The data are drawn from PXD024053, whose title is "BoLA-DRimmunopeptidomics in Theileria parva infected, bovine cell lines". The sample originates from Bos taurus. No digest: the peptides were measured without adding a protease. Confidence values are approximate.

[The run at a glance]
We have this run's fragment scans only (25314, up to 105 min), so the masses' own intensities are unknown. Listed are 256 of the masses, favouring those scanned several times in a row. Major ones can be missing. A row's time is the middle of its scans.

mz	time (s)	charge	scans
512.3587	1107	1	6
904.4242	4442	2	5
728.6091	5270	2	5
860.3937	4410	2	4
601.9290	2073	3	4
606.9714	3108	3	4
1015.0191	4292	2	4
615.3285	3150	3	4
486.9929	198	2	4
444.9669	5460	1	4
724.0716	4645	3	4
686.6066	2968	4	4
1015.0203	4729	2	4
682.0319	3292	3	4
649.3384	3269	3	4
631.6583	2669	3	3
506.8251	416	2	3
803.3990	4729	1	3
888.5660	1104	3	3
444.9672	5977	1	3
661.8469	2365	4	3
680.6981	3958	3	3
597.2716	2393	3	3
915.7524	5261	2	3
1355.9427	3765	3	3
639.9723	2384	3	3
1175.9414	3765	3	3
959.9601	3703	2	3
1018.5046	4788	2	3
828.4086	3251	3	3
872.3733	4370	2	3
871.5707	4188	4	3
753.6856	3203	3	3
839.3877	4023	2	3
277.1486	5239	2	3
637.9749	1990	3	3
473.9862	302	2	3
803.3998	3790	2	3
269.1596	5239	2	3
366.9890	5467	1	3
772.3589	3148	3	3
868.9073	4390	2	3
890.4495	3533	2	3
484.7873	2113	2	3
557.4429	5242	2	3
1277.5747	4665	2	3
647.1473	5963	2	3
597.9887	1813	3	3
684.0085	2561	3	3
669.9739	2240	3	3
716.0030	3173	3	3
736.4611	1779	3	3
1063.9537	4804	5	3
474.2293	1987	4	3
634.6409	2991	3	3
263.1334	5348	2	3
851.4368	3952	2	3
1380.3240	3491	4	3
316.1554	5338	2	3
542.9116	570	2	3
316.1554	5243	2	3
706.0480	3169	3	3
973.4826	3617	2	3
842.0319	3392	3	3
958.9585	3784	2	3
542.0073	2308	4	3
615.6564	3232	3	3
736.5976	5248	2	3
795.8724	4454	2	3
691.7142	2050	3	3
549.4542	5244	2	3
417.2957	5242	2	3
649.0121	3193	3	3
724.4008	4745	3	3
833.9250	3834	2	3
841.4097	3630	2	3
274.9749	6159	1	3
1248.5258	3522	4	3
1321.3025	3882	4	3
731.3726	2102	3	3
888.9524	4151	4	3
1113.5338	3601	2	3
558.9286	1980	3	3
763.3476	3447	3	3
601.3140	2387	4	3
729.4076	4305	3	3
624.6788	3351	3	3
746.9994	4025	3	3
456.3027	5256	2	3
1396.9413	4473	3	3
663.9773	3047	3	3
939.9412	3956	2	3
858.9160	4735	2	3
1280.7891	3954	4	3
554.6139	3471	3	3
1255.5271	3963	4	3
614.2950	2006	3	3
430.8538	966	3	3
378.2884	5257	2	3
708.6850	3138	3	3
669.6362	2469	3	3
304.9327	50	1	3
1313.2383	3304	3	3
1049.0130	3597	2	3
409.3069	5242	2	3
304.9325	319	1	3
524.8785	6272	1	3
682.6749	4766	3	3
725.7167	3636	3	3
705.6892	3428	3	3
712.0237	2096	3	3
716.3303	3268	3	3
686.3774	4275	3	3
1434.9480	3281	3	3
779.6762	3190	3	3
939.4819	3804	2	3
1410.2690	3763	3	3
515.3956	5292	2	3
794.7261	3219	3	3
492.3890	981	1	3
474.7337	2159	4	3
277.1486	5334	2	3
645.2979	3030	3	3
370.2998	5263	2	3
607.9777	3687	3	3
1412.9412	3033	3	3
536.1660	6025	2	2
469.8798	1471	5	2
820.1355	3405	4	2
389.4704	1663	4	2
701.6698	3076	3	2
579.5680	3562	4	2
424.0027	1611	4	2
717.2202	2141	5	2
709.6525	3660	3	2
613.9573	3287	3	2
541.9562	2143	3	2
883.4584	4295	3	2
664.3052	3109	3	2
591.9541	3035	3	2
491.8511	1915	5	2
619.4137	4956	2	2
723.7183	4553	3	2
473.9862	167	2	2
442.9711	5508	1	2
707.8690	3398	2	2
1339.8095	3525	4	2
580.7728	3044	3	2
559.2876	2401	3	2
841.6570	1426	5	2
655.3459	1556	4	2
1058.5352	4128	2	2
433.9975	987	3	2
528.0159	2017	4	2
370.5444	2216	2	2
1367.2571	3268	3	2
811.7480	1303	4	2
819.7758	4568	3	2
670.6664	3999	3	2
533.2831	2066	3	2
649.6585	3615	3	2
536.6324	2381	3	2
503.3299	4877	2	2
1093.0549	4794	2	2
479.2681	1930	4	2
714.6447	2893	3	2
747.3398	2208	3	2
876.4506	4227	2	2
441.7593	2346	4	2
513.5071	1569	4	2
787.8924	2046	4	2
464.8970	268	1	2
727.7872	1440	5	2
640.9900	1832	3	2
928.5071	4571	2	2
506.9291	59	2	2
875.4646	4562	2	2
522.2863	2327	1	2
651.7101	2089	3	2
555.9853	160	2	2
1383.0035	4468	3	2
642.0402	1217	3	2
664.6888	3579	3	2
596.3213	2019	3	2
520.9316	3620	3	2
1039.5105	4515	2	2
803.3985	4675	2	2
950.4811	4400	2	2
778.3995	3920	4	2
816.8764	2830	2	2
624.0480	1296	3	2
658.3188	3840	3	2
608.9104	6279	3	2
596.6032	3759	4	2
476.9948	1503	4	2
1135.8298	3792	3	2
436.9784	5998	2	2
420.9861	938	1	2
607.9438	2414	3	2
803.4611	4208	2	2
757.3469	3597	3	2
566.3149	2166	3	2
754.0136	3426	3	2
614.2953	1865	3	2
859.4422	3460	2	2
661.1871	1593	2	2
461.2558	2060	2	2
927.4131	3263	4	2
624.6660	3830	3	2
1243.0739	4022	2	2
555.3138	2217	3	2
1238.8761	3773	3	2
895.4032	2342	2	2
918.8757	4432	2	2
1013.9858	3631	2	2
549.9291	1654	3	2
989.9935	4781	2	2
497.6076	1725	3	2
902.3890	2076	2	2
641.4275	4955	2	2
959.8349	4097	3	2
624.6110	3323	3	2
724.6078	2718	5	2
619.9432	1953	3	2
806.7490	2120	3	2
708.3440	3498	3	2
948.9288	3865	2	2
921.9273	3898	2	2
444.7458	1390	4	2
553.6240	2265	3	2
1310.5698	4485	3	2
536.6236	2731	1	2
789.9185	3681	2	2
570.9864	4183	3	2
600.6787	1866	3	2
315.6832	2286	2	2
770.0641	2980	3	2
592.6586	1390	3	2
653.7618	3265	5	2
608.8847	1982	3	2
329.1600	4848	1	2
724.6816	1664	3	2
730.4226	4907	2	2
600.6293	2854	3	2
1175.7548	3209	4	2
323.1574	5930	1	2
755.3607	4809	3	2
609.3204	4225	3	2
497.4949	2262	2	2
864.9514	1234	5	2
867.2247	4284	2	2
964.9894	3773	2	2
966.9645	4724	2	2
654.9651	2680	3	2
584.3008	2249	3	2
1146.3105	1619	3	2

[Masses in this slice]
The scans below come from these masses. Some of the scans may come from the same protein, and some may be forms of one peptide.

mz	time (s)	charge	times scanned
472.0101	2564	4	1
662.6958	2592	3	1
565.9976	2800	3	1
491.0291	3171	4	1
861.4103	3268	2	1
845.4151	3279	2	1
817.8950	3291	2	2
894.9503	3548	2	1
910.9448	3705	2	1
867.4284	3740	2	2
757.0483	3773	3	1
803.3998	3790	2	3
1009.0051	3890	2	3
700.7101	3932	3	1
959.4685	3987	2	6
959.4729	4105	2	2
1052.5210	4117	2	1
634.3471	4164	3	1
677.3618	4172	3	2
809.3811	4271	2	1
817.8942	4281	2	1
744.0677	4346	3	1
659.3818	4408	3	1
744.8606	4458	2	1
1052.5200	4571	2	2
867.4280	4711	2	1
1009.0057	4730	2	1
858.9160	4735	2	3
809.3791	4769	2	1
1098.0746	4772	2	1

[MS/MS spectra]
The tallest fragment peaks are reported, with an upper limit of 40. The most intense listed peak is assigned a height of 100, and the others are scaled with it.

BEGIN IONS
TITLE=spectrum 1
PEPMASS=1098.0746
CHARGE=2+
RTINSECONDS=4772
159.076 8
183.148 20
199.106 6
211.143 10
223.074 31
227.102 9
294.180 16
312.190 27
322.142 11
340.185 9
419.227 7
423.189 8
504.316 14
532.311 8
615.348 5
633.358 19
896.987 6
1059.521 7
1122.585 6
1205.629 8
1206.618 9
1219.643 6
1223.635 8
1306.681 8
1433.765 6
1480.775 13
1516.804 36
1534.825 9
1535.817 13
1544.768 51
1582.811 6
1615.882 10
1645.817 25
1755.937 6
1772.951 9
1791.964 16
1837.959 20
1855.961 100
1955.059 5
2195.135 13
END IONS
Peak annotations: 159.076 y2-CH4SO; 183.148 PI-CO internal; 199.106 a2; 211.143 PI internal; 223.074 y2; 227.102 b2; 312.190 a3; 322.142 y3; 340.185 b3; 419.227 b4-H2O; 423.189 y4; 532.311 b5-H2O; 633.358 b6-H2O; 1480.775 y14-CH4SO; 1544.768 y14; 1645.817 y15; 1755.937 b16-NH3; 1772.951 b16; 1791.964 y17-CH4SO; 1837.959 y17-H2O; 1855.961 y17; 1955.059 b18-H2O; 2195.135 p
Possible sequences:
  EPIPITPQIFHGLDTLTVM[Oxidation]G, 0.90
Source protein: Transforming growth factor beta receptor type 3 (TGFBR3, A0A3Q1M0W4)

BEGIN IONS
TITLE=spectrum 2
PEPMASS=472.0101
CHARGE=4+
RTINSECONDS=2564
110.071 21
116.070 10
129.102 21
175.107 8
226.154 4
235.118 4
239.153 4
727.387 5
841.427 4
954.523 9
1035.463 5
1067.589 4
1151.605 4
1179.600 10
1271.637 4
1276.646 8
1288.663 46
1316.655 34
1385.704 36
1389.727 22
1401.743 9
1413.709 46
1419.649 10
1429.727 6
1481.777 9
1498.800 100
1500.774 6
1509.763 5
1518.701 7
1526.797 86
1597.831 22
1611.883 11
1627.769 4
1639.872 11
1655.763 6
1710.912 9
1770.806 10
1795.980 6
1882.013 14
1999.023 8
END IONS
Peak annotations: 110.071 imm H; 175.107 y2; 727.387 b6; 954.523 b8; 1067.589 b9; 1389.727 b12; 1498.800 a13; 1509.763 b13-NH3; 1526.797 b13; 1611.883 a14; 1639.872 b14; 1710.912 b15
Possible sequences:
  LPHLEHLNLAHNHLAVG, 0.90
Source protein: Transforming growth factor beta activator LRRC32 (LRRC32, E1BAW2)

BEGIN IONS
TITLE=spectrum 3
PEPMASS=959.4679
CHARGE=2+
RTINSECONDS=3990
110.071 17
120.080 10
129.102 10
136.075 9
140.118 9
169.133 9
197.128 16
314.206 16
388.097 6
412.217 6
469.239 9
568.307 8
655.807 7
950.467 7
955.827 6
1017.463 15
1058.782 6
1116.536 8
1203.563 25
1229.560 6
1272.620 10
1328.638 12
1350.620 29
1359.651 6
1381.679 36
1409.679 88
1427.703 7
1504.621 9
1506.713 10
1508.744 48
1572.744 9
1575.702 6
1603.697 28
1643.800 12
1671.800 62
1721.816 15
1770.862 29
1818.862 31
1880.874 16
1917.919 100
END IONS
Peak annotations: 110.071 imm H; 120.080 imm F; 136.075 imm Y; 169.133 a2; 197.128 b2; 412.217 b4; 469.239 b5; 568.307 b6; 950.467 p-H2O++; 1017.463 y9; 1116.536 y10; 1203.563 y11; 1272.620 b13; 1350.620 y12; 1381.679 a14; 1409.679 b14; 1506.713 y14; 1508.744 b15; 1671.800 b16; 1721.816 y16; 1770.862 b17; 1818.862 y17; 1917.919 p
Possible sequences:
  VPSQGVFSVAENGHVYVE, 0.99
Source protein: Transforming growth factor beta receptor type 3 (TGFBR3, A0A3Q1M0W4)

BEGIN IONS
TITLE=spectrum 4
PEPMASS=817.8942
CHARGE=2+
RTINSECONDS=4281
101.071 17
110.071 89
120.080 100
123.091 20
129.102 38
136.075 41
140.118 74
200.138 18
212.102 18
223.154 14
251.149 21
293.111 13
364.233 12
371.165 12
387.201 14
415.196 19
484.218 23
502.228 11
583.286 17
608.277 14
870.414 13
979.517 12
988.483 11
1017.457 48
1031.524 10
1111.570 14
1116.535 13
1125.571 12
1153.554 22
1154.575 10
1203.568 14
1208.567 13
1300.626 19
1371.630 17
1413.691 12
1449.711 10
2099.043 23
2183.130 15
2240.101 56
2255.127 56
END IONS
Compared with scan 3, this peptide measures about 283.15 Da lighter. The peaks in common include scan 3's y9, y10 and y11.
Peak annotations: 101.071 a1; 110.071 imm H; 120.080 imm F; 136.075 imm Y; 415.196 b4-NH3; 502.228 b5-NH3; 1017.457 y9; 1116.535 y10; 1203.568 y11; 1208.567 b12-NH3; 1371.630 b13-NH3; 1449.711 y13
Possible sequences:
  QGVFSVAENGHVYVE, 0.90
Source protein: Transforming growth factor beta receptor type 3 (TGFBR3, A0A3Q1M0W4)

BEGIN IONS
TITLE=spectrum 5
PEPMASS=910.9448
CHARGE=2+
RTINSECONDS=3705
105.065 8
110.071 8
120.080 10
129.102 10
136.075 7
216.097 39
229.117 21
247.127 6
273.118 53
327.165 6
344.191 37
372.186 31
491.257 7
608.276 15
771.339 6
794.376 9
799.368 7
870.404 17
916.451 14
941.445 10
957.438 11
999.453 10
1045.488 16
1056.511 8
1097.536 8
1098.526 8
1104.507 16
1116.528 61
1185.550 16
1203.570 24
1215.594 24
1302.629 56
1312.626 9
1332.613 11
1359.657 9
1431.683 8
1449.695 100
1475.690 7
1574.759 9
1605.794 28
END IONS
Peak annotations: 110.071 imm H; 120.080 imm F; 136.075 imm Y; 216.097 b2; 229.117 y2-H2O; 247.127 y2; 273.118 b3; 344.191 a4; 372.186 b4; 916.451 y8; 1045.488 y9; 1098.526 y10-H2O; 1116.528 y10; 1215.594 y11; 1302.629 y12; 1312.626 b13; 1431.683 y13-H2O; 1449.695 y13; 1475.690 b14; 1574.759 b15; 1605.794 y15
Possible sequences:
  SQGVFSVAENGHVYVEV, 0.99
Source protein: Transforming growth factor beta receptor type 3 (TGFBR3, A0A3Q1M0W4)

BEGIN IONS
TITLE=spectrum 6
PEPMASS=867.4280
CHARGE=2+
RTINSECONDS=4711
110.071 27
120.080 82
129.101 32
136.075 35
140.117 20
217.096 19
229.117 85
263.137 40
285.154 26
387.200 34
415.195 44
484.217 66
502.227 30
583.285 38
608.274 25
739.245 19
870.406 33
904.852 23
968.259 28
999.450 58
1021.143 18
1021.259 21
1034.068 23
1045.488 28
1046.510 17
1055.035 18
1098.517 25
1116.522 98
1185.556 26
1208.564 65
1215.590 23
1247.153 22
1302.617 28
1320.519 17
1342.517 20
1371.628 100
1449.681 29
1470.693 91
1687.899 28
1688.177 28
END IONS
Against scan 5, this peptide measures about 87.03 Da lighter. Shared peaks include that scan's y9, y10, y11, y12 and y13. Shifted by that mass: that scan's b4 to 285.154 (b3 here).
Peak annotations: 110.071 imm H; 120.080 imm F; 136.075 imm Y; 229.117 y2-H2O; 263.137 VY internal; 285.154 b3; 415.195 b4-NH3; 502.227 b5-NH3; 1045.488 y9; 1098.517 y10-H2O; 1116.522 y10; 1208.564 b12-NH3; 1215.590 y11; 1302.617 y12; 1371.628 b13-NH3; 1449.681 y13; 1470.693 b14-NH3
Possible sequences:
  QGVFSVAENGHVYVEV, 0.90
Source protein: Transforming growth factor beta receptor type 3 (TGFBR3, A0A3Q1M0W4)

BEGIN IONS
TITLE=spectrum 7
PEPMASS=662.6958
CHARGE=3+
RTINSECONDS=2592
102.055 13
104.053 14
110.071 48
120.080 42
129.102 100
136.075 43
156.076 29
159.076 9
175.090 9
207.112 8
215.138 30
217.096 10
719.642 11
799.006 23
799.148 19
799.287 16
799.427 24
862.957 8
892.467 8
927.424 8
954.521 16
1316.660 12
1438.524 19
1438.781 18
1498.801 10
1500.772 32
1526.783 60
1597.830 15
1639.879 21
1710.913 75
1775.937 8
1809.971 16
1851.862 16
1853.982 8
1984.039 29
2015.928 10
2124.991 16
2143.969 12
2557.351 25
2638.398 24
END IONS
Compared with scan 2, this peptide measures about 101.05 Da heavier. Recurring here: that scan's b8, b13, b14 and b15.
Peak annotations: 102.055 y1-H2O; 110.071 imm H; 159.076 y2-H2O; 954.521 b8; 1498.801 a13; 1526.783 b13; 1639.879 b14; 1710.913 b15; 1775.937 y16; 1809.971 b16
Possible sequences:
  LPHLEHLNLAHNHLAVGT, 0.55
Source protein: Transforming growth factor beta activator LRRC32 (LRRC32, E1BAW2), if the peptide is right

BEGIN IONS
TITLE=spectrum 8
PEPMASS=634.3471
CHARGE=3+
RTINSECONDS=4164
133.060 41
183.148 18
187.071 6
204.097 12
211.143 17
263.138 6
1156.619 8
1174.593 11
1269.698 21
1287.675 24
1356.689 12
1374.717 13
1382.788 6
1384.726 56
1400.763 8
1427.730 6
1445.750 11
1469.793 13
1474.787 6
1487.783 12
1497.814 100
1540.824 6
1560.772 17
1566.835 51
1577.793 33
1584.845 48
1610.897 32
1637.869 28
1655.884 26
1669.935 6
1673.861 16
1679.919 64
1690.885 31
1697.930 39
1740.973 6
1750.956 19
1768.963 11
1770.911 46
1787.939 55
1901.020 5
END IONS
Peak annotations: 133.060 y1; 183.148 a2; 187.071 y2-NH3; 204.097 y2; 211.143 b2; 1269.698 b11; 1356.689 y12-NH3; 1382.788 b12; 1497.814 b13; 1560.772 y14-NH3; 1577.793 y14; 1610.897 b14; 1669.935 a15; 1673.861 y15-NH3; 1679.919 b15-H2O; 1690.885 y15; 1697.930 b15; 1740.973 a16; 1750.956 b16-H2O; 1768.963 b16; 1770.911 y16-NH3; 1787.939 y16; 1901.020 p
Possible sequences:
  LPLGFYTALRHLDLSAN, 0.99
Source protein: Transforming growth factor beta activator LRRC32 (LRRC32, E1BAW2)

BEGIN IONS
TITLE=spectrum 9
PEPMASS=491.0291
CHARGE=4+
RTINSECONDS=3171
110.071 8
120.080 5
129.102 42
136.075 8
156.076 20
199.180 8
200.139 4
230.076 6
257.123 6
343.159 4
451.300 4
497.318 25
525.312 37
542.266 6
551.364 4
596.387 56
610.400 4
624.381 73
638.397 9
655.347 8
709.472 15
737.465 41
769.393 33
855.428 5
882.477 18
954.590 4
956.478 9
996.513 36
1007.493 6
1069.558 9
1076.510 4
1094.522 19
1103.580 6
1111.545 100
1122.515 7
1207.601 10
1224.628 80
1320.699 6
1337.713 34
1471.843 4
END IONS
Peak annotations: 110.071 imm H; 156.076 y1; 230.076 DN internal; 257.123 y2; 343.159 LDN internal; 497.318 a5; 525.312 b5; 542.266 y4; 596.387 a6; 624.381 b6; 655.347 y5; 709.472 a7; 737.465 b7; 769.393 y6; 882.477 y7; 996.513 y8; 1094.522 y9-NH3; 1111.545 y9; 1207.601 y10-NH3; 1224.628 y10; 1337.713 y11
Possible sequences:
  GPRTLVLLDNLNLRETH, 0.99
Source protein: Dolichyl-diphosphooligosaccharide--protein glycosyltransferase 48 kDa subunit (DDOST, A6QPY0)

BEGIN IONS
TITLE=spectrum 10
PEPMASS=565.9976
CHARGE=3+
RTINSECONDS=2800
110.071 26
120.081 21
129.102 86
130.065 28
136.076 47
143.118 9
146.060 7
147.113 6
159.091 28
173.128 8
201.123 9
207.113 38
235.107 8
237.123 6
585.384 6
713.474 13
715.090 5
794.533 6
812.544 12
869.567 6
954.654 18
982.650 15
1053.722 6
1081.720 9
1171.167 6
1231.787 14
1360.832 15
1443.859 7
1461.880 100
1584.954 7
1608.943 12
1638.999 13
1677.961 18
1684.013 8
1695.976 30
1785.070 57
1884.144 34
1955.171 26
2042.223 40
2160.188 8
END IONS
Peak annotations: 120.081 imm F; 129.102 y1-H2O; 136.076 imm Y; 147.113 y1; 207.113 a2; 235.107 b2; 1231.787 y10; 1360.832 y11; 1443.859 y12-H2O; 1461.880 y12; 1608.943 y13; 1695.976 p
Possible sequences:
  SFTELKIARNIYIK, 0.90
Source protein: Transforming growth factor beta receptor type 3 (TGFBR3, A0A3Q1M0W4)

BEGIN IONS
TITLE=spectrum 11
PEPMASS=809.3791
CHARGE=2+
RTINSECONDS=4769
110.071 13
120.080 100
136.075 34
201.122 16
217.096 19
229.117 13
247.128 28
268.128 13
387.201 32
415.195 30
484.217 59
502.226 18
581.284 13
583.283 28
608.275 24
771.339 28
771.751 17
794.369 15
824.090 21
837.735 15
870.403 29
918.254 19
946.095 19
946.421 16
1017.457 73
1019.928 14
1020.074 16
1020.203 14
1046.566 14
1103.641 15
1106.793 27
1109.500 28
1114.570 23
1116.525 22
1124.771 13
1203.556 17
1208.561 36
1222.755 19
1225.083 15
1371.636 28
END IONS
Against scan 4, the neutral mass is about 17.03 Da lighter. Shared peaks include that scan's y9, y10 and y11.
Peak annotations: 110.071 imm H; 120.080 imm F; 136.075 imm Y; 229.117 y2-H2O; 247.128 y2; 268.128 b3; 387.201 a4; 415.195 b4; 484.217 b5-H2O; 502.226 b5; 583.283 b6-H2O; 946.421 y8; 1017.457 y9; 1109.500 b11; 1116.525 y10; 1203.556 y11; 1208.561 b12; 1371.636 b13
Possible sequences:
  [Gln->pyro-Glu]-QGVFSVAENGHVYVE, 0.99
Source protein: Transforming growth factor beta receptor type 3 (TGFBR3, A0A3Q1M0W4)

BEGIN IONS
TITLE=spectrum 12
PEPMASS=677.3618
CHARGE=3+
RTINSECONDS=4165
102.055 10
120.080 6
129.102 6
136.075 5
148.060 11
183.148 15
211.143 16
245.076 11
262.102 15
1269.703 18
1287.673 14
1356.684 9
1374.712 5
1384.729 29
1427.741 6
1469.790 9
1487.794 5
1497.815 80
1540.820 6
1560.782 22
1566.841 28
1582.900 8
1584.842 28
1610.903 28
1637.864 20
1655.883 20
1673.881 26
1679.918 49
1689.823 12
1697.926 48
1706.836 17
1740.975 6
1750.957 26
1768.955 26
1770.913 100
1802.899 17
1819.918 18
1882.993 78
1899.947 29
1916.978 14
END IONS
Compared with scan 8, the neutral mass is about 129.04 Da heavier. The peaks in common include scan 8's b2, b11, b13, b14, b15 and b16. Moved by the same mass: that scan's y1 to 262.102 (y2 here), y14 to 1706.836 (y15 here), y15 to 1819.918 (y16 here), y16 to 1916.978 (y17 here).
Peak annotations: 102.055 imm E; 120.080 imm F; 136.075 imm Y; 148.060 y1; 183.148 a2; 211.143 b2; 245.076 y2-NH3; 262.102 y2; 1269.703 b11; 1497.815 b13; 1582.900 a14; 1610.903 b14; 1679.918 b15-H2O; 1689.823 y15-NH3; 1697.926 b15; 1706.836 y15; 1740.975 a16; 1750.957 b16-H2O; 1768.955 b16; 1802.899 y16-NH3; 1819.918 y16; 1882.993 b17; 1899.947 y17-NH3; 1916.978 y17
Possible sequences:
  LPLGFYTALRHLDLSANE, 0.99
Source protein: Transforming growth factor beta activator LRRC32 (LRRC32, E1BAW2)

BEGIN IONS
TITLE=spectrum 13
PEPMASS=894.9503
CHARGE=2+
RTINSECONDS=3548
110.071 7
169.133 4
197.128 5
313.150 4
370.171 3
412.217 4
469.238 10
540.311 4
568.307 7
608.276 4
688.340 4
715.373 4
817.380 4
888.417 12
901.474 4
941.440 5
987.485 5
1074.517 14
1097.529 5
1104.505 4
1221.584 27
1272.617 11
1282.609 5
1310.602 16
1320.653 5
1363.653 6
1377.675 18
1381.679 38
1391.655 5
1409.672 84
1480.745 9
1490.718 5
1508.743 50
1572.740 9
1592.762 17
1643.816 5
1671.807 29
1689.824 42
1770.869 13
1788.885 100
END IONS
Compared with scan 3, this peptide measures about 129.04 Da lighter. Shared peaks include that scan's b2, b4, b5, b6, b13, b14, b15 and b16. Shifted by that mass: that scan's y9 to 888.417 (y8 here), y10 to 987.485 (y9 here), y11 to 1074.517 (y10 here), y12 to 1221.584 (y11 here), y14 to 1377.675 (y13 here).
Peak annotations: 110.071 imm H; 169.133 a2; 197.128 b2; 313.150 PSQ internal; 370.171 PSQG internal; 412.217 b4; 469.238 b5; 540.311 a6; 568.307 b6; 688.340 y6; 715.373 b7; 817.380 y7; 888.417 y8; 901.474 b9; 987.485 y9; 1074.517 y10; 1221.584 y11; 1272.617 b13; 1320.653 y12; 1377.675 y13; 1381.679 a14; 1391.655 b14-H2O; 1409.672 b14; 1480.745 a15; 1508.743 b15; 1592.762 y15; 1643.816 a16; 1671.807 b16; 1689.824 y16; 1788.885 p
Possible sequences:
  VPSQGVFSVAENGHVYV, 0.99
Source protein: Transforming growth factor beta receptor type 3 (TGFBR3, A0A3Q1M0W4)

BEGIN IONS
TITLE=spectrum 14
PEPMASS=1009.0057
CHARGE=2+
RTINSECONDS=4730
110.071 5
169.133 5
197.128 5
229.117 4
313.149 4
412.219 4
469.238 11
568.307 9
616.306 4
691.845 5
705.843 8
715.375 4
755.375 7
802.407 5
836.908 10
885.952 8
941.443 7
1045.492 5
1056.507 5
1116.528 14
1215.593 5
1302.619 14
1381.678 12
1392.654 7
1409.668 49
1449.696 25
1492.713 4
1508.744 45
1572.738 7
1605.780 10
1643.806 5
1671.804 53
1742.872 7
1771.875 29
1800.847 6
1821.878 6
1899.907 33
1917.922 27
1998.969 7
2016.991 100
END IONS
Against scan 3, this peptide measures about 99.08 Da heavier. Recurring here: scan 3's b2, b4, b5, b6, b14, b15 and b16. Moved by the same mass: scan 3's y9 to 1116.528 (y10 here), y11 to 1302.619 (y12 here), y12 to 1449.696 (y13 here), y14 to 1605.780 (y15 here), y17 to 1917.922 (y18 here).
Peak annotations: 110.071 imm H; 169.133 a2; 197.128 b2; 229.117 y2-H2O; 313.149 PSQ internal; 412.219 b4; 469.238 b5; 568.307 b6; 616.306 PSQGVF internal; 715.375 b7; 802.407 b8; 1045.492 y9; 1116.528 y10; 1215.593 b12; 1302.619 y12; 1381.678 a14; 1392.654 b14-NH3; 1409.668 b14; 1449.696 y13; 1508.744 b15; 1605.780 y15; 1643.806 a16; 1671.804 b16; 1899.907 b18; 1917.922 y18; 2016.991 p
Possible sequences:
  VPSQGVFSVAENGHVYVEV, 0.99
Source protein: Transforming growth factor beta receptor type 3 (TGFBR3, A0A3Q1M0W4)

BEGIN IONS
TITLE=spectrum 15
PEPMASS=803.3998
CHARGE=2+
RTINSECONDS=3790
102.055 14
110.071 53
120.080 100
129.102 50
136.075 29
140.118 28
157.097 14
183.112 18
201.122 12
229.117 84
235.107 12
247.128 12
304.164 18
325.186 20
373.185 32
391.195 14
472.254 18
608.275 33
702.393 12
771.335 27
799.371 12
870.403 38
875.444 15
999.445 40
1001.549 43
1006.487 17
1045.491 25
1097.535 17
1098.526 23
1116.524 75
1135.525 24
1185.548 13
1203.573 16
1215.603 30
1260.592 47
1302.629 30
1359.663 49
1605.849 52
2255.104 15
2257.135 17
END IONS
Compared with scan 6, this peptide measures about 128.06 Da lighter. Recurring here: that scan's y9, y10, y11 and y12. Shifted by that mass: scan 6's b3 to 157.097 (b2 here).
Peak annotations: 102.055 imm E; 110.071 imm H; 120.080 imm F; 129.102 a2; 136.075 imm Y; 157.097 b2; 229.117 y2-H2O; 235.107 FS internal; 247.128 y2; 304.164 b3; 373.185 b4-H2O; 391.195 b4; 472.254 b5-H2O; 1045.491 y9; 1097.535 b11; 1098.526 y10-H2O; 1116.524 y10; 1215.603 y11; 1260.592 b12; 1302.629 y12; 1359.663 b13
Possible sequences:
  GVFSVAENGHVYVEV, 0.99
Source protein: Transforming growth factor beta receptor type 3 (TGFBR3, A0A3Q1M0W4)

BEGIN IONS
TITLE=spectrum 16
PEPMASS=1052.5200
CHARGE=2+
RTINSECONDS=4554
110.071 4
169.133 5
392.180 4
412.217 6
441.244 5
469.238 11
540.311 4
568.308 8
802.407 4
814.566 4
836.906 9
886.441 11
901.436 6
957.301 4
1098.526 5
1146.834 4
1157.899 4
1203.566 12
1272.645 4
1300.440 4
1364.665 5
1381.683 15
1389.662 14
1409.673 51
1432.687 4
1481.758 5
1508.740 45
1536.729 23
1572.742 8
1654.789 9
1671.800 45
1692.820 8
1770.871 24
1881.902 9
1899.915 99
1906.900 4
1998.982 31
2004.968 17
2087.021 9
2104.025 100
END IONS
Against scan 14, the neutral mass is about 87.03 Da heavier. The peaks in common include that scan's b4, b5, b6, b8, b14, b15, b16 and b18. Moved by the same mass: scan 14's y10 to 1203.566 (y11 here), y12 to 1389.662 (y13 here), y13 to 1536.729 (y14 here), y15 to 1692.820 (y16 here), y18 to 2004.968 (y19 here).
Peak annotations: 110.071 imm H; 169.133 a2; 392.180 YVE internal; 412.217 b4; 441.244 a5; 469.238 b5; 540.311 a6; 568.308 b6; 802.407 b8; 1203.566 y11; 1381.683 a14; 1389.662 y13; 1409.673 b14; 1508.740 b15; 1536.729 y14; 1654.789 b16-NH3; 1671.800 b16; 1692.820 y16; 1770.871 b17; 1881.902 b18-H2O; 1899.915 b18; 1998.982 b19; 2004.968 y19; 2104.025 p
Possible sequences:
  VPSQGVFSVAENGHVYVEVS, 0.99
Source protein: Transforming growth factor beta receptor type 3 (TGFBR3, A0A3Q1M0W4)

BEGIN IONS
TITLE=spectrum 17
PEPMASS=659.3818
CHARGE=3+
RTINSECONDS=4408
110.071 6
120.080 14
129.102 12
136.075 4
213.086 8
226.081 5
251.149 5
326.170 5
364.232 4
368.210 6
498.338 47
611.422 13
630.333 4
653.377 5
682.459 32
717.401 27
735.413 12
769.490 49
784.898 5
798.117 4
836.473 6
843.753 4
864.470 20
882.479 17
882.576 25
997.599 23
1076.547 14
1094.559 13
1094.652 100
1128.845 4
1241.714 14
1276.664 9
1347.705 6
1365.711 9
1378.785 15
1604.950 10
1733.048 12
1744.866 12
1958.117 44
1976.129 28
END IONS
Peak annotations: 110.071 imm H; 120.080 imm F; 213.086 PD internal; 226.081 b2-H2O; 251.149 LH internal; 326.170 PDL internal; 364.232 LLH internal; 368.210 b6++; 498.338 y4; 611.422 y5; 653.377 p-H2O+++; 682.459 y6; 717.401 b6-H2O; 735.413 b6; 769.490 y7; 864.470 b7-H2O; 882.479 b7; 882.576 y8; 997.599 y9; 1076.547 b9-H2O; 1094.559 b9; 1094.652 y10; 1241.714 y11; 1276.664 b11-H2O; 1347.705 b12-H2O; 1365.711 b12; 1378.785 y12; 1604.950 y14; 1733.048 y15; 1976.129 p
Possible sequences:
  ENKLLHFPDLSALPRLI, 0.99
Source protein: Transforming growth factor beta activator LRRC32 (LRRC32, E1BAW2)

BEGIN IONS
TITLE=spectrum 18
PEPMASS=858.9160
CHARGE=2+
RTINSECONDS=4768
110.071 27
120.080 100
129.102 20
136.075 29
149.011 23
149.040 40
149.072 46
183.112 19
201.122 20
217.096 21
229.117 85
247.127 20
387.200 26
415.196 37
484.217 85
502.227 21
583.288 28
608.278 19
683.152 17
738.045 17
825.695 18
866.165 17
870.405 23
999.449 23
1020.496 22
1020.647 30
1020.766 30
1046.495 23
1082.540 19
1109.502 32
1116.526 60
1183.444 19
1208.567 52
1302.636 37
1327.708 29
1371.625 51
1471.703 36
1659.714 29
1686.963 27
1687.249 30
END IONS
Compared with scan 11, this peptide measures about 99.07 Da heavier. Recurring here: that scan's b4, b5, b11, b12 and b13. Shifted by that mass: scan 11's y9 to 1116.526 (y10 here), y11 to 1302.636 (y12 here).
Peak annotations: 110.071 imm H; 120.080 imm F; 136.075 imm Y; 229.117 y2-H2O; 247.127 y2; 387.200 a4; 415.196 b4; 484.217 b5-H2O; 502.227 b5; 583.288 b6-H2O; 1109.502 b11; 1116.526 y10; 1208.567 b12; 1302.636 y12; 1371.625 b13
Possible sequences:
  [Gln->pyro-Glu]-QGVFSVAENGHVYVEV, 0.90
Source protein: Transforming growth factor beta receptor type 3 (TGFBR3, A0A3Q1M0W4)

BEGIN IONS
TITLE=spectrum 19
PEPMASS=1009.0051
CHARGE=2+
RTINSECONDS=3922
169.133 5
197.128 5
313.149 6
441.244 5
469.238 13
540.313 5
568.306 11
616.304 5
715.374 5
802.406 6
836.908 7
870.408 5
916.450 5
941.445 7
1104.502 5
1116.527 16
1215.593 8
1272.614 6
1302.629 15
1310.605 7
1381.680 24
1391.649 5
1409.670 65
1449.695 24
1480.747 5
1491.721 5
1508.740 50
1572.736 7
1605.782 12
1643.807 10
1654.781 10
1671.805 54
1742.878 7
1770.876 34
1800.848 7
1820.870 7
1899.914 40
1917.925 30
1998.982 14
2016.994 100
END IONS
The same precursor as scan 14, but 13 min earlier. The peaks in common include that scan's b15, b16, b18, y10, y12, y13, y15 and y18.
Peak annotations: 169.133 a2; 197.128 b2; 313.149 PSQ internal; 441.244 a5; 469.238 b5; 540.313 a6; 568.306 b6; 616.304 PSQGVF internal; 715.374 b7; 802.406 b8; 916.450 y8; 1116.527 y10; 1215.593 b12; 1272.614 b13; 1302.629 y12; 1381.680 a14; 1409.670 b14; 1449.695 y13; 1480.747 a15; 1491.721 b15-NH3; 1508.740 b15; 1605.782 y15; 1643.807 a16; 1654.781 b16-NH3; 1671.805 b16; 1742.878 a17; 1770.876 b17; 1820.870 y17; 1899.914 b18; 1917.925 y18; 2016.994 p
Possible sequences:
  VPSQGVFSVAENGHVYVEV, 0.99
Source protein: Transforming growth factor beta receptor type 3 (TGFBR3, A0A3Q1M0W4)

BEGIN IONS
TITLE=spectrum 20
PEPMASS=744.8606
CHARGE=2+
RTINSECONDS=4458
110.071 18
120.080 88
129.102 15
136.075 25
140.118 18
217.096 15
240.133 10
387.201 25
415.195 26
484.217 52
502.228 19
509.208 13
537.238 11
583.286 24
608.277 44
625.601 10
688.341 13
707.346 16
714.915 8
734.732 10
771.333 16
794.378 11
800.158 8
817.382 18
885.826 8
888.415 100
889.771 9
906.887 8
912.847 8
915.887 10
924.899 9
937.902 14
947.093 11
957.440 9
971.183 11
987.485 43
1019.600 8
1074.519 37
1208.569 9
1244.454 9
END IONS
Relative to scan 11, the neutral mass is about 129.04 Da lighter. Shared peaks include that scan's b4, b5 and b12. Shifted by that mass: scan 11's y8 to 817.382 (y7 here), y9 to 888.415 (y8 here), y10 to 987.485 (y9 here), y11 to 1074.519 (y10 here).
Peak annotations: 110.071 imm H; 120.080 imm F; 136.075 imm Y; 240.133 a3; 387.201 a4; 415.195 b4; 484.217 b5-H2O; 502.228 b5; 583.286 b6-H2O; 688.341 y6; 817.382 y7; 888.415 y8; 987.485 y9; 1074.519 y10; 1208.569 b12
Possible sequences:
  [Gln->pyro-Glu]-QGVFSVAENGHVYV, 0.90
Source protein: Transforming growth factor beta receptor type 3 (TGFBR3, A0A3Q1M0W4)

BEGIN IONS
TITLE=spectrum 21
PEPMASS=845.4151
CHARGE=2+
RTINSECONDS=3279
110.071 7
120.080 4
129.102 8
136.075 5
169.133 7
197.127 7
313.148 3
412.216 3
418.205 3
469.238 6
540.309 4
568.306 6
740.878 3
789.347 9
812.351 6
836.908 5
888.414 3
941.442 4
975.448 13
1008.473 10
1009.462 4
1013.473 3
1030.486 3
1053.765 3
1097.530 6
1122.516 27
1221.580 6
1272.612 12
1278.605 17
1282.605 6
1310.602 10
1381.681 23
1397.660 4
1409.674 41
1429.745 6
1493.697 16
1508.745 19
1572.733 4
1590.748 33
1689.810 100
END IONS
Relative to scan 13, this peptide measures about 99.07 Da lighter. Shared peaks include scan 13's b2, b4, b5, b6, b13, b14 and b15. Shifted by that mass: scan 13's y8 to 789.347 (y7 here), y9 to 888.414 (y8 here), y10 to 975.448 (y9 here), y11 to 1122.516 (y10 here), y12 to 1221.580 (y11 here).
Peak annotations: 110.071 imm H; 120.080 imm F; 136.075 imm Y; 169.133 a2; 197.127 b2; 313.148 PSQ internal; 412.216 b4; 418.205 y3; 469.238 b5; 540.309 a6; 568.306 b6; 789.347 y7; 888.414 y8; 975.448 y9; 1122.516 y10; 1221.580 y11; 1272.612 b13; 1278.605 y12; 1381.681 a14; 1409.674 b14; 1493.697 y14; 1508.745 b15; 1572.733 y15-H2O; 1590.748 y15; 1689.810 p
Possible sequences:
  VPSQGVFSVAENGHVY, 0.99
Source protein: Transforming growth factor beta receptor type 3 (TGFBR3, A0A3Q1M0W4)

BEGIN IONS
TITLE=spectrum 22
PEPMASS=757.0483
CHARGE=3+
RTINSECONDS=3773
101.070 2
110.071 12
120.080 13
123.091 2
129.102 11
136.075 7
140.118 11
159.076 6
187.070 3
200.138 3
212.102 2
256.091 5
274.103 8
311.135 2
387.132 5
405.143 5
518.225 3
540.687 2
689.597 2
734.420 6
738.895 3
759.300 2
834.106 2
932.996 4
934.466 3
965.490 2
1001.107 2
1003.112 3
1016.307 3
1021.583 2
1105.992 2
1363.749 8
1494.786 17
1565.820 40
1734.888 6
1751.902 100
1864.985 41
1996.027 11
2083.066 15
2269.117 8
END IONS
Peak annotations: 101.070 imm Q; 120.080 imm F; 159.076 a2; 187.070 b2; 256.091 b3-H2O; 274.103 b3; 387.132 b4-H2O; 405.143 b4; 518.225 b5; 734.420 y6; 738.895 y12-H2O++; 932.996 y15++; 1363.749 y11; 1494.786 y12; 1565.820 y13; 1734.888 y14-NH3; 1751.902 y14; 1864.985 y15; 1996.027 y16; 2083.066 y17; 2269.117 p
Possible sequences:
  DASMIWAMMQNKKTFTRPL, 0.90
Source protein: Transforming growth factor beta receptor type 3 (TGFBR3, A0A3Q1M0W4)

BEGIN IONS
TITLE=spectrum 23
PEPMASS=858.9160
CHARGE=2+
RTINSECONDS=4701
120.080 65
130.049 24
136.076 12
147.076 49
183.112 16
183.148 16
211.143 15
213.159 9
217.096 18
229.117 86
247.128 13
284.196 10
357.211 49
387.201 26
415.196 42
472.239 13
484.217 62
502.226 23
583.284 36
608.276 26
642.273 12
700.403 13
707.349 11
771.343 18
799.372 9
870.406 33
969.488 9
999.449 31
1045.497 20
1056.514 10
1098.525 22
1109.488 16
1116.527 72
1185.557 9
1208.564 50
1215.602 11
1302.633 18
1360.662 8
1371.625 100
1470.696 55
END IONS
The same precursor as scan 18. Recurring here: that scan's b4, b5, b11, b12, b13, y2, y10 and y12.
Peak annotations: 120.080 imm F; 136.076 imm Y; 229.117 y2-H2O; 247.128 y2; 387.201 a4; 415.196 b4; 484.217 b5-H2O; 502.226 b5; 583.284 b6-H2O; 1045.497 y9; 1098.525 y10-H2O; 1109.488 b11; 1116.527 y10; 1208.564 b12; 1215.602 y11; 1302.633 y12; 1371.625 b13; 1470.696 b14
Possible sequences:
  [Gln->pyro-Glu]-QGVFSVAENGHVYVEV, 0.99
Source protein: Transforming growth factor beta receptor type 3 (TGFBR3, A0A3Q1M0W4)

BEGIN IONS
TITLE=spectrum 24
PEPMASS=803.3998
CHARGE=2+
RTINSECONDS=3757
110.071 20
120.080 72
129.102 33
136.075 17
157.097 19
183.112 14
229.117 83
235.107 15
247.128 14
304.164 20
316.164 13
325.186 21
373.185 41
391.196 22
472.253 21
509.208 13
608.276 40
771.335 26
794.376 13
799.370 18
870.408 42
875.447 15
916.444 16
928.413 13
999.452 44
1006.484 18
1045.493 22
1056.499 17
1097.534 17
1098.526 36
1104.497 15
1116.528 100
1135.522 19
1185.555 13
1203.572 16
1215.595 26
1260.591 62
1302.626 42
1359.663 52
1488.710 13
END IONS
The same precursor as scan 15. Recurring here: that scan's b11, b12, b13, y2, y9, y10, y11 and y12.
Peak annotations: 110.071 imm H; 120.080 imm F; 129.102 a2; 136.075 imm Y; 157.097 b2; 229.117 y2-H2O; 235.107 FS internal; 247.128 y2; 304.164 b3; 373.185 b4-H2O; 391.196 b4; 472.253 b5-H2O; 916.444 y8; 1045.493 y9; 1097.534 b11; 1098.526 y10-H2O; 1116.528 y10; 1215.595 y11; 1260.591 b12; 1302.626 y12; 1359.663 b13; 1488.710 b14
Possible sequences:
  GVFSVAENGHVYVEV, 0.99
Source protein: Transforming growth factor beta receptor type 3 (TGFBR3, A0A3Q1M0W4)

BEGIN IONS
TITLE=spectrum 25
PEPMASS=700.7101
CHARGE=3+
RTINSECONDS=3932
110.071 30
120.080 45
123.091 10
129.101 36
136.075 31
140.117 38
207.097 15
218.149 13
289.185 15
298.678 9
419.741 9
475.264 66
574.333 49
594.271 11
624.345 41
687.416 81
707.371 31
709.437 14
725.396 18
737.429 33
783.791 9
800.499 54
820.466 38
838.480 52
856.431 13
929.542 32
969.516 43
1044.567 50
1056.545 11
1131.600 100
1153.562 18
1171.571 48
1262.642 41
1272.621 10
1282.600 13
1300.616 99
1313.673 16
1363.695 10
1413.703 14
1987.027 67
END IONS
Peak annotations: 129.101 y1-H2O; 218.149 y2; 289.185 y3; 419.741 b7++; 475.264 y4; 574.333 y5; 624.345 b5; 687.416 y6; 709.437 a6; 725.396 PREQLT internal; 737.429 b6; 800.499 y7; 820.466 b7-H2O; 838.480 b7; 929.542 y8; 969.516 b8; 1044.567 y9; 1056.545 b9; 1131.600 y10; 1153.562 b10-H2O; 1171.571 b10; 1262.642 y11; 1272.621 a11; 1282.600 b11-H2O; 1300.616 b11; 1363.695 y12; 1413.703 b12; 1987.027 y17
Possible sequences:
  IPREQLTMSDELLVWAAK, 0.99
Source protein: Interleukin-27 receptor subunit alpha (IL27RA, A5D7S4)

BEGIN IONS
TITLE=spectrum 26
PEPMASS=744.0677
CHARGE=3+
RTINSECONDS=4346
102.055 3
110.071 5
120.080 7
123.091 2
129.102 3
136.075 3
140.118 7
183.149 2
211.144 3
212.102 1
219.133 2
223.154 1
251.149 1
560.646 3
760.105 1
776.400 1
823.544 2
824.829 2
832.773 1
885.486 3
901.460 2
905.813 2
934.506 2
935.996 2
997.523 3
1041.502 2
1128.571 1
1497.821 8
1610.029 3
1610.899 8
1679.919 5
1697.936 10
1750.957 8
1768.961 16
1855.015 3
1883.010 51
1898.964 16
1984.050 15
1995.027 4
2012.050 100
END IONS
Compared with scan 12, the neutral mass is about 200.12 Da heavier. The peaks in common include scan 12's b2, b13, b14, b15, b16 and b17.
Peak annotations: 102.055 imm E; 110.071 imm H; 120.080 imm F; 136.075 imm Y; 183.149 a2; 211.144 b2; 219.133 y2; 223.154 HL-CO internal; 251.149 HL internal; 997.523 b18-H2O++; 1497.821 b13; 1610.899 b14; 1679.919 b15-H2O; 1697.936 b15; 1750.957 b16-H2O; 1768.961 b16; 1855.015 a17; 1883.010 b17; 1984.050 a18; 1995.027 b18-NH3; 2012.050 b18
Possible sequences:
  LPLGFYTALRHLDLSANEIS, 0.90
Source protein: Transforming growth factor beta activator LRRC32 (LRRC32, E1BAW2)

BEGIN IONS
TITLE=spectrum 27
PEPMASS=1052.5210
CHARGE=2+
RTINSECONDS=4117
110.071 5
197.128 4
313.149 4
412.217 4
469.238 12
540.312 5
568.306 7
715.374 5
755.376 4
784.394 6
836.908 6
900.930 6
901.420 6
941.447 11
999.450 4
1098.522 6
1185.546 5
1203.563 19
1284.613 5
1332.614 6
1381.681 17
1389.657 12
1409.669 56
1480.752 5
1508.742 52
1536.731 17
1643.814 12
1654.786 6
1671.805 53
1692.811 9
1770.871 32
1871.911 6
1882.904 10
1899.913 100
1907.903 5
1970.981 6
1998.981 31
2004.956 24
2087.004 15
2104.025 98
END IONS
Same precursor as scan 16, but 7 min earlier. Shared peaks include scan 16's b17, b18, b19, y11, y13, y14, y16 and y19.
Peak annotations: 110.071 imm H; 197.128 b2; 313.149 PSQ internal; 412.217 b4; 469.238 b5; 540.312 a6; 568.306 b6; 715.374 b7; 784.394 b8-H2O; 941.447 b18-H2O++; 1185.546 y11-H2O; 1203.563 y11; 1284.613 y12-H2O; 1381.681 a14; 1389.657 y13; 1409.669 b14; 1480.752 a15; 1508.742 b15; 1536.731 y14; 1643.814 a16; 1654.786 b16-NH3; 1671.805 b16; 1692.811 y16; 1770.871 b17; 1871.911 a18; 1882.904 b18-NH3; 1899.913 b18; 1907.903 y18; 1970.981 a19; 1998.981 b19; 2004.956 y19; 2104.025 p
Possible sequences:
  VPSQGVFSVAENGHVYVEVS, 0.99
Source protein: Transforming growth factor beta receptor type 3 (TGFBR3, A0A3Q1M0W4)

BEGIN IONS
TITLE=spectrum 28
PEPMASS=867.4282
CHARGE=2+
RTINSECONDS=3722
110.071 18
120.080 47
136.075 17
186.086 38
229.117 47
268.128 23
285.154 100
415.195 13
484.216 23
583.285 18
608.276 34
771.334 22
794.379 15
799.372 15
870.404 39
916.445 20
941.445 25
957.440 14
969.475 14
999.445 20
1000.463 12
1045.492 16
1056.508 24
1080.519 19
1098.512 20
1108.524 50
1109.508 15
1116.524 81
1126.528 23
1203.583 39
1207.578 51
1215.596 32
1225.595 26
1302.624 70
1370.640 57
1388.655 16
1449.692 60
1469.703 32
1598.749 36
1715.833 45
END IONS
Same precursor as scan 6, but 16 min earlier. Shared peaks include that scan's b3, y9, y10, y11, y12 and y13.
Peak annotations: 110.071 imm H; 120.080 imm F; 136.075 imm Y; 186.086 b2; 229.117 y2-H2O; 268.128 b3-NH3; 285.154 b3; 415.195 b4-NH3; 916.445 y8; 1045.492 y9; 1098.512 y10-H2O; 1116.524 y10; 1126.528 b11; 1207.578 b12-H2O; 1215.596 y11; 1225.595 b12; 1302.624 y12; 1370.640 b13-H2O; 1388.655 b13; 1449.692 y13; 1469.703 b14-H2O; 1598.749 b15-H2O
Possible sequences:
  QGVFSVAENGHVYVEV, 0.99
Source protein: Transforming growth factor beta receptor type 3 (TGFBR3, A0A3Q1M0W4)

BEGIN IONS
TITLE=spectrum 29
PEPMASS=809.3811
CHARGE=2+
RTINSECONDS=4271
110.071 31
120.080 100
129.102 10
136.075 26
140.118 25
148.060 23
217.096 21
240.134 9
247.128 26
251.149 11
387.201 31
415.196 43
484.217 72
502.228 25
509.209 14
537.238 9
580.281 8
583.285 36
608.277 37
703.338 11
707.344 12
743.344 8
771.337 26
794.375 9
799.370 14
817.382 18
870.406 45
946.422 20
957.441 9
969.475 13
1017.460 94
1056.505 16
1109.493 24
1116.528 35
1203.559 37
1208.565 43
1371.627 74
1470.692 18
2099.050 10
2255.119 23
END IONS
Same precursor as scan 11, but 8 min earlier. Recurring here: scan 11's b11, b12, b13, y2, y8, y9, y10 and y11.
Peak annotations: 110.071 imm H; 120.080 imm F; 136.075 imm Y; 148.060 y1; 240.134 a3; 247.128 y2; 387.201 a4; 415.196 b4; 484.217 b5-H2O; 502.228 b5; 583.285 b6-H2O; 703.338 y6; 799.370 y7-H2O; 817.382 y7; 946.422 y8; 1017.460 y9; 1109.493 b11; 1116.528 y10; 1203.559 y11; 1208.565 b12; 1371.627 b13; 1470.692 b14
Possible sequences:
  [Gln->pyro-Glu]-QGVFSVAENGHVYVE, 0.99
Source protein: Transforming growth factor beta receptor type 3 (TGFBR3, A0A3Q1M0W4)

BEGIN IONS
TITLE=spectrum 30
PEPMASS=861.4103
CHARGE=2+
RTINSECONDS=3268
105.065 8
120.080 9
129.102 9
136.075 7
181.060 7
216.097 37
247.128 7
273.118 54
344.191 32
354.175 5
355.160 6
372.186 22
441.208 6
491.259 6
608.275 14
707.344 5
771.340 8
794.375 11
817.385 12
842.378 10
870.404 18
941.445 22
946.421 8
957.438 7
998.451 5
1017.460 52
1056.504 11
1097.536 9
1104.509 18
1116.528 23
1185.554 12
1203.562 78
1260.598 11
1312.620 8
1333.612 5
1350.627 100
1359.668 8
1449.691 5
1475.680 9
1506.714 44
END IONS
Compared with scan 4, the neutral mass is about 87.03 Da heavier. Recurring here: scan 4's y9, y10, y11 and y13.
Peak annotations: 120.080 imm F; 136.075 imm Y; 216.097 b2; 247.128 y2; 273.118 b3; 344.191 a4; 354.175 b4-H2O; 355.160 b4-NH3; 372.186 b4; 817.385 y7; 946.421 y8; 1017.460 y9; 1116.528 y10; 1185.554 y11-H2O; 1203.562 y11; 1312.620 b13; 1333.612 y12-NH3; 1350.627 y12; 1449.691 y13; 1475.680 b14; 1506.714 y14
Possible sequences:
  SQGVFSVAENGHVYVE, 0.99
Source protein: Transforming growth factor beta receptor type 3 (TGFBR3, A0A3Q1M0W4)

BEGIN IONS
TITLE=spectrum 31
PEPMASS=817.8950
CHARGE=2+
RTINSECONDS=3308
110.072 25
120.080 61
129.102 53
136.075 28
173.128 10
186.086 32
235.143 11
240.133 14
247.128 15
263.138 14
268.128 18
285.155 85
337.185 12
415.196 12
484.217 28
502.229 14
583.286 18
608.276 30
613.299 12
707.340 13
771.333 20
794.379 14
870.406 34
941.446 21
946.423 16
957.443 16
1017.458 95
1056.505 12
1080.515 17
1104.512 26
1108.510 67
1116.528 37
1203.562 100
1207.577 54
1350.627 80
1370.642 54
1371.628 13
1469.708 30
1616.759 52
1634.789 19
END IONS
The same precursor as scan 4, but 16 min earlier. Shared peaks include that scan's y9, y10 and y11.
Peak annotations: 110.072 imm H; 120.080 imm F; 136.075 imm Y; 186.086 b2; 235.143 VY-CO internal; 247.128 y2; 263.138 VY internal; 268.128 b3-NH3; 285.155 b3; 415.196 b4-NH3; 502.229 b5-NH3; 613.299 b12++; 946.423 y8; 1017.458 y9; 1108.510 b11-H2O; 1116.528 y10; 1203.562 y11; 1207.577 b12-H2O; 1350.627 y12; 1370.642 b13-H2O; 1371.628 b13-NH3; 1469.708 b14-H2O
Possible sequences:
  QGVFSVAENGHVYVE, 0.99
Source protein: Transforming growth factor beta receptor type 3 (TGFBR3, A0A3Q1M0W4)

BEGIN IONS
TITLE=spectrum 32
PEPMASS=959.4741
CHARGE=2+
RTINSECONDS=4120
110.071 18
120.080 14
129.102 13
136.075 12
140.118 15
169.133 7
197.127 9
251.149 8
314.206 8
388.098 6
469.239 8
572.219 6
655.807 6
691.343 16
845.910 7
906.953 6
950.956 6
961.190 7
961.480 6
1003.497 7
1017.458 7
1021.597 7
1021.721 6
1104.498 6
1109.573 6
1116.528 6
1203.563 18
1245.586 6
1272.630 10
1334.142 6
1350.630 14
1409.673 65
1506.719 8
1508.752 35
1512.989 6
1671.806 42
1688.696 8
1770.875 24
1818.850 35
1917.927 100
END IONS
Same precursor as scan 3, but 2 min later. Shared peaks include scan 3's b16, b17, y9, y10, y11, y12, y14 and y17.
Peak annotations: 110.071 imm H; 120.080 imm F; 136.075 imm Y; 169.133 a2; 197.127 b2; 469.239 b5; 950.956 p-NH3++; 1017.458 y9; 1116.528 y10; 1203.563 y11; 1272.630 b13; 1350.630 y12; 1409.673 b14; 1506.719 y14; 1508.752 b15; 1671.806 b16; 1770.875 b17; 1818.850 y17; 1917.927 p
Possible sequences:
  VPSQGVFSVAENGHVYVE, 0.99
Source protein: Transforming growth factor beta receptor type 3 (TGFBR3, A0A3Q1M0W4)

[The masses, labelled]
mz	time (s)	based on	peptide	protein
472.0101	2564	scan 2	LPHLEHLNLAHNHLAVG	LRRC32
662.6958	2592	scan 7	LPHLEHLNLAHNHLAVGT (uncertain)	LRRC32, if the peptide is right
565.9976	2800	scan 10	SFTELKIARNIYIK	TGFBR3
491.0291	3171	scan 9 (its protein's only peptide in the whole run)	GPRTLVLLDNLNLRETH	DDOST (rests on one peptide)
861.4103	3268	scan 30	SQGVFSVAENGHVYVE	TGFBR3
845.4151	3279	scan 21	VPSQGVFSVAENGHVY	TGFBR3
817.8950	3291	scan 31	QGVFSVAENGHVYVE	TGFBR3
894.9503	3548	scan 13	VPSQGVFSVAENGHVYV	TGFBR3
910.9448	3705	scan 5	SQGVFSVAENGHVYVEV	TGFBR3
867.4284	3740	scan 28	QGVFSVAENGHVYVEV	TGFBR3
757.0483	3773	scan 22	DASMIWAMMQNKKTFTRPL	TGFBR3
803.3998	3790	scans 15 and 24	GVFSVAENGHVYVEV	TGFBR3
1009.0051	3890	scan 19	VPSQGVFSVAENGHVYVEV	TGFBR3
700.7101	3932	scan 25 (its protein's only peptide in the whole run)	IPREQLTMSDELLVWAAK	IL27RA (rests on one peptide)
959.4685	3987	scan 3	VPSQGVFSVAENGHVYVE	TGFBR3
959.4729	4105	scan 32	VPSQGVFSVAENGHVYVE	TGFBR3
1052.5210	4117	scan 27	VPSQGVFSVAENGHVYVEVS	TGFBR3
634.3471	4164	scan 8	LPLGFYTALRHLDLSAN	LRRC32
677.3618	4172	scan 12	LPLGFYTALRHLDLSANE	LRRC32
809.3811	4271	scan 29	[Gln->pyro-Glu]-QGVFSVAENGHVYVE	TGFBR3
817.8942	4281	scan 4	QGVFSVAENGHVYVE	TGFBR3
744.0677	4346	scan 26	LPLGFYTALRHLDLSANEIS	LRRC32
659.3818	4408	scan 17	ENKLLHFPDLSALPRLI	LRRC32
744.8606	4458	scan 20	[Gln->pyro-Glu]-QGVFSVAENGHVYV	TGFBR3
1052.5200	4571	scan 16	VPSQGVFSVAENGHVYVEVS	TGFBR3
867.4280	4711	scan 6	QGVFSVAENGHVYVEV	TGFBR3
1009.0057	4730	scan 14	VPSQGVFSVAENGHVYVEV	TGFBR3
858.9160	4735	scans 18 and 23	[Gln->pyro-Glu]-QGVFSVAENGHVYVEV	TGFBR3
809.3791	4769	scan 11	[Gln->pyro-Glu]-QGVFSVAENGHVYVE	TGFBR3
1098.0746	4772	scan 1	EPIPITPQIFHGLDTLTVM[Oxidation]G	TGFBR3

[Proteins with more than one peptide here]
- Scans 1, 3, 4, 5, 6, 10, 11, 13, 14, 15, 16, 18, 19, 20, 21, 22, 23, 24, 27, 28, 29, 30, 31 and 32: 14 peptides of Transforming growth factor beta receptor type 3 (TGFBR3, A0A3Q1M0W4). These scans cover residues 186-199, 616-635, 745-763 and 781-800 of its 862 residues.
- Scans 2, 8, 12, 17 and 26: 5 peptides of Transforming growth factor beta activator LRRC32 (LRRC32, E1BAW2). These scans cover residues 68-87, 97-113 and 252-268 of its 662 residues. Scan 7 may belong here too.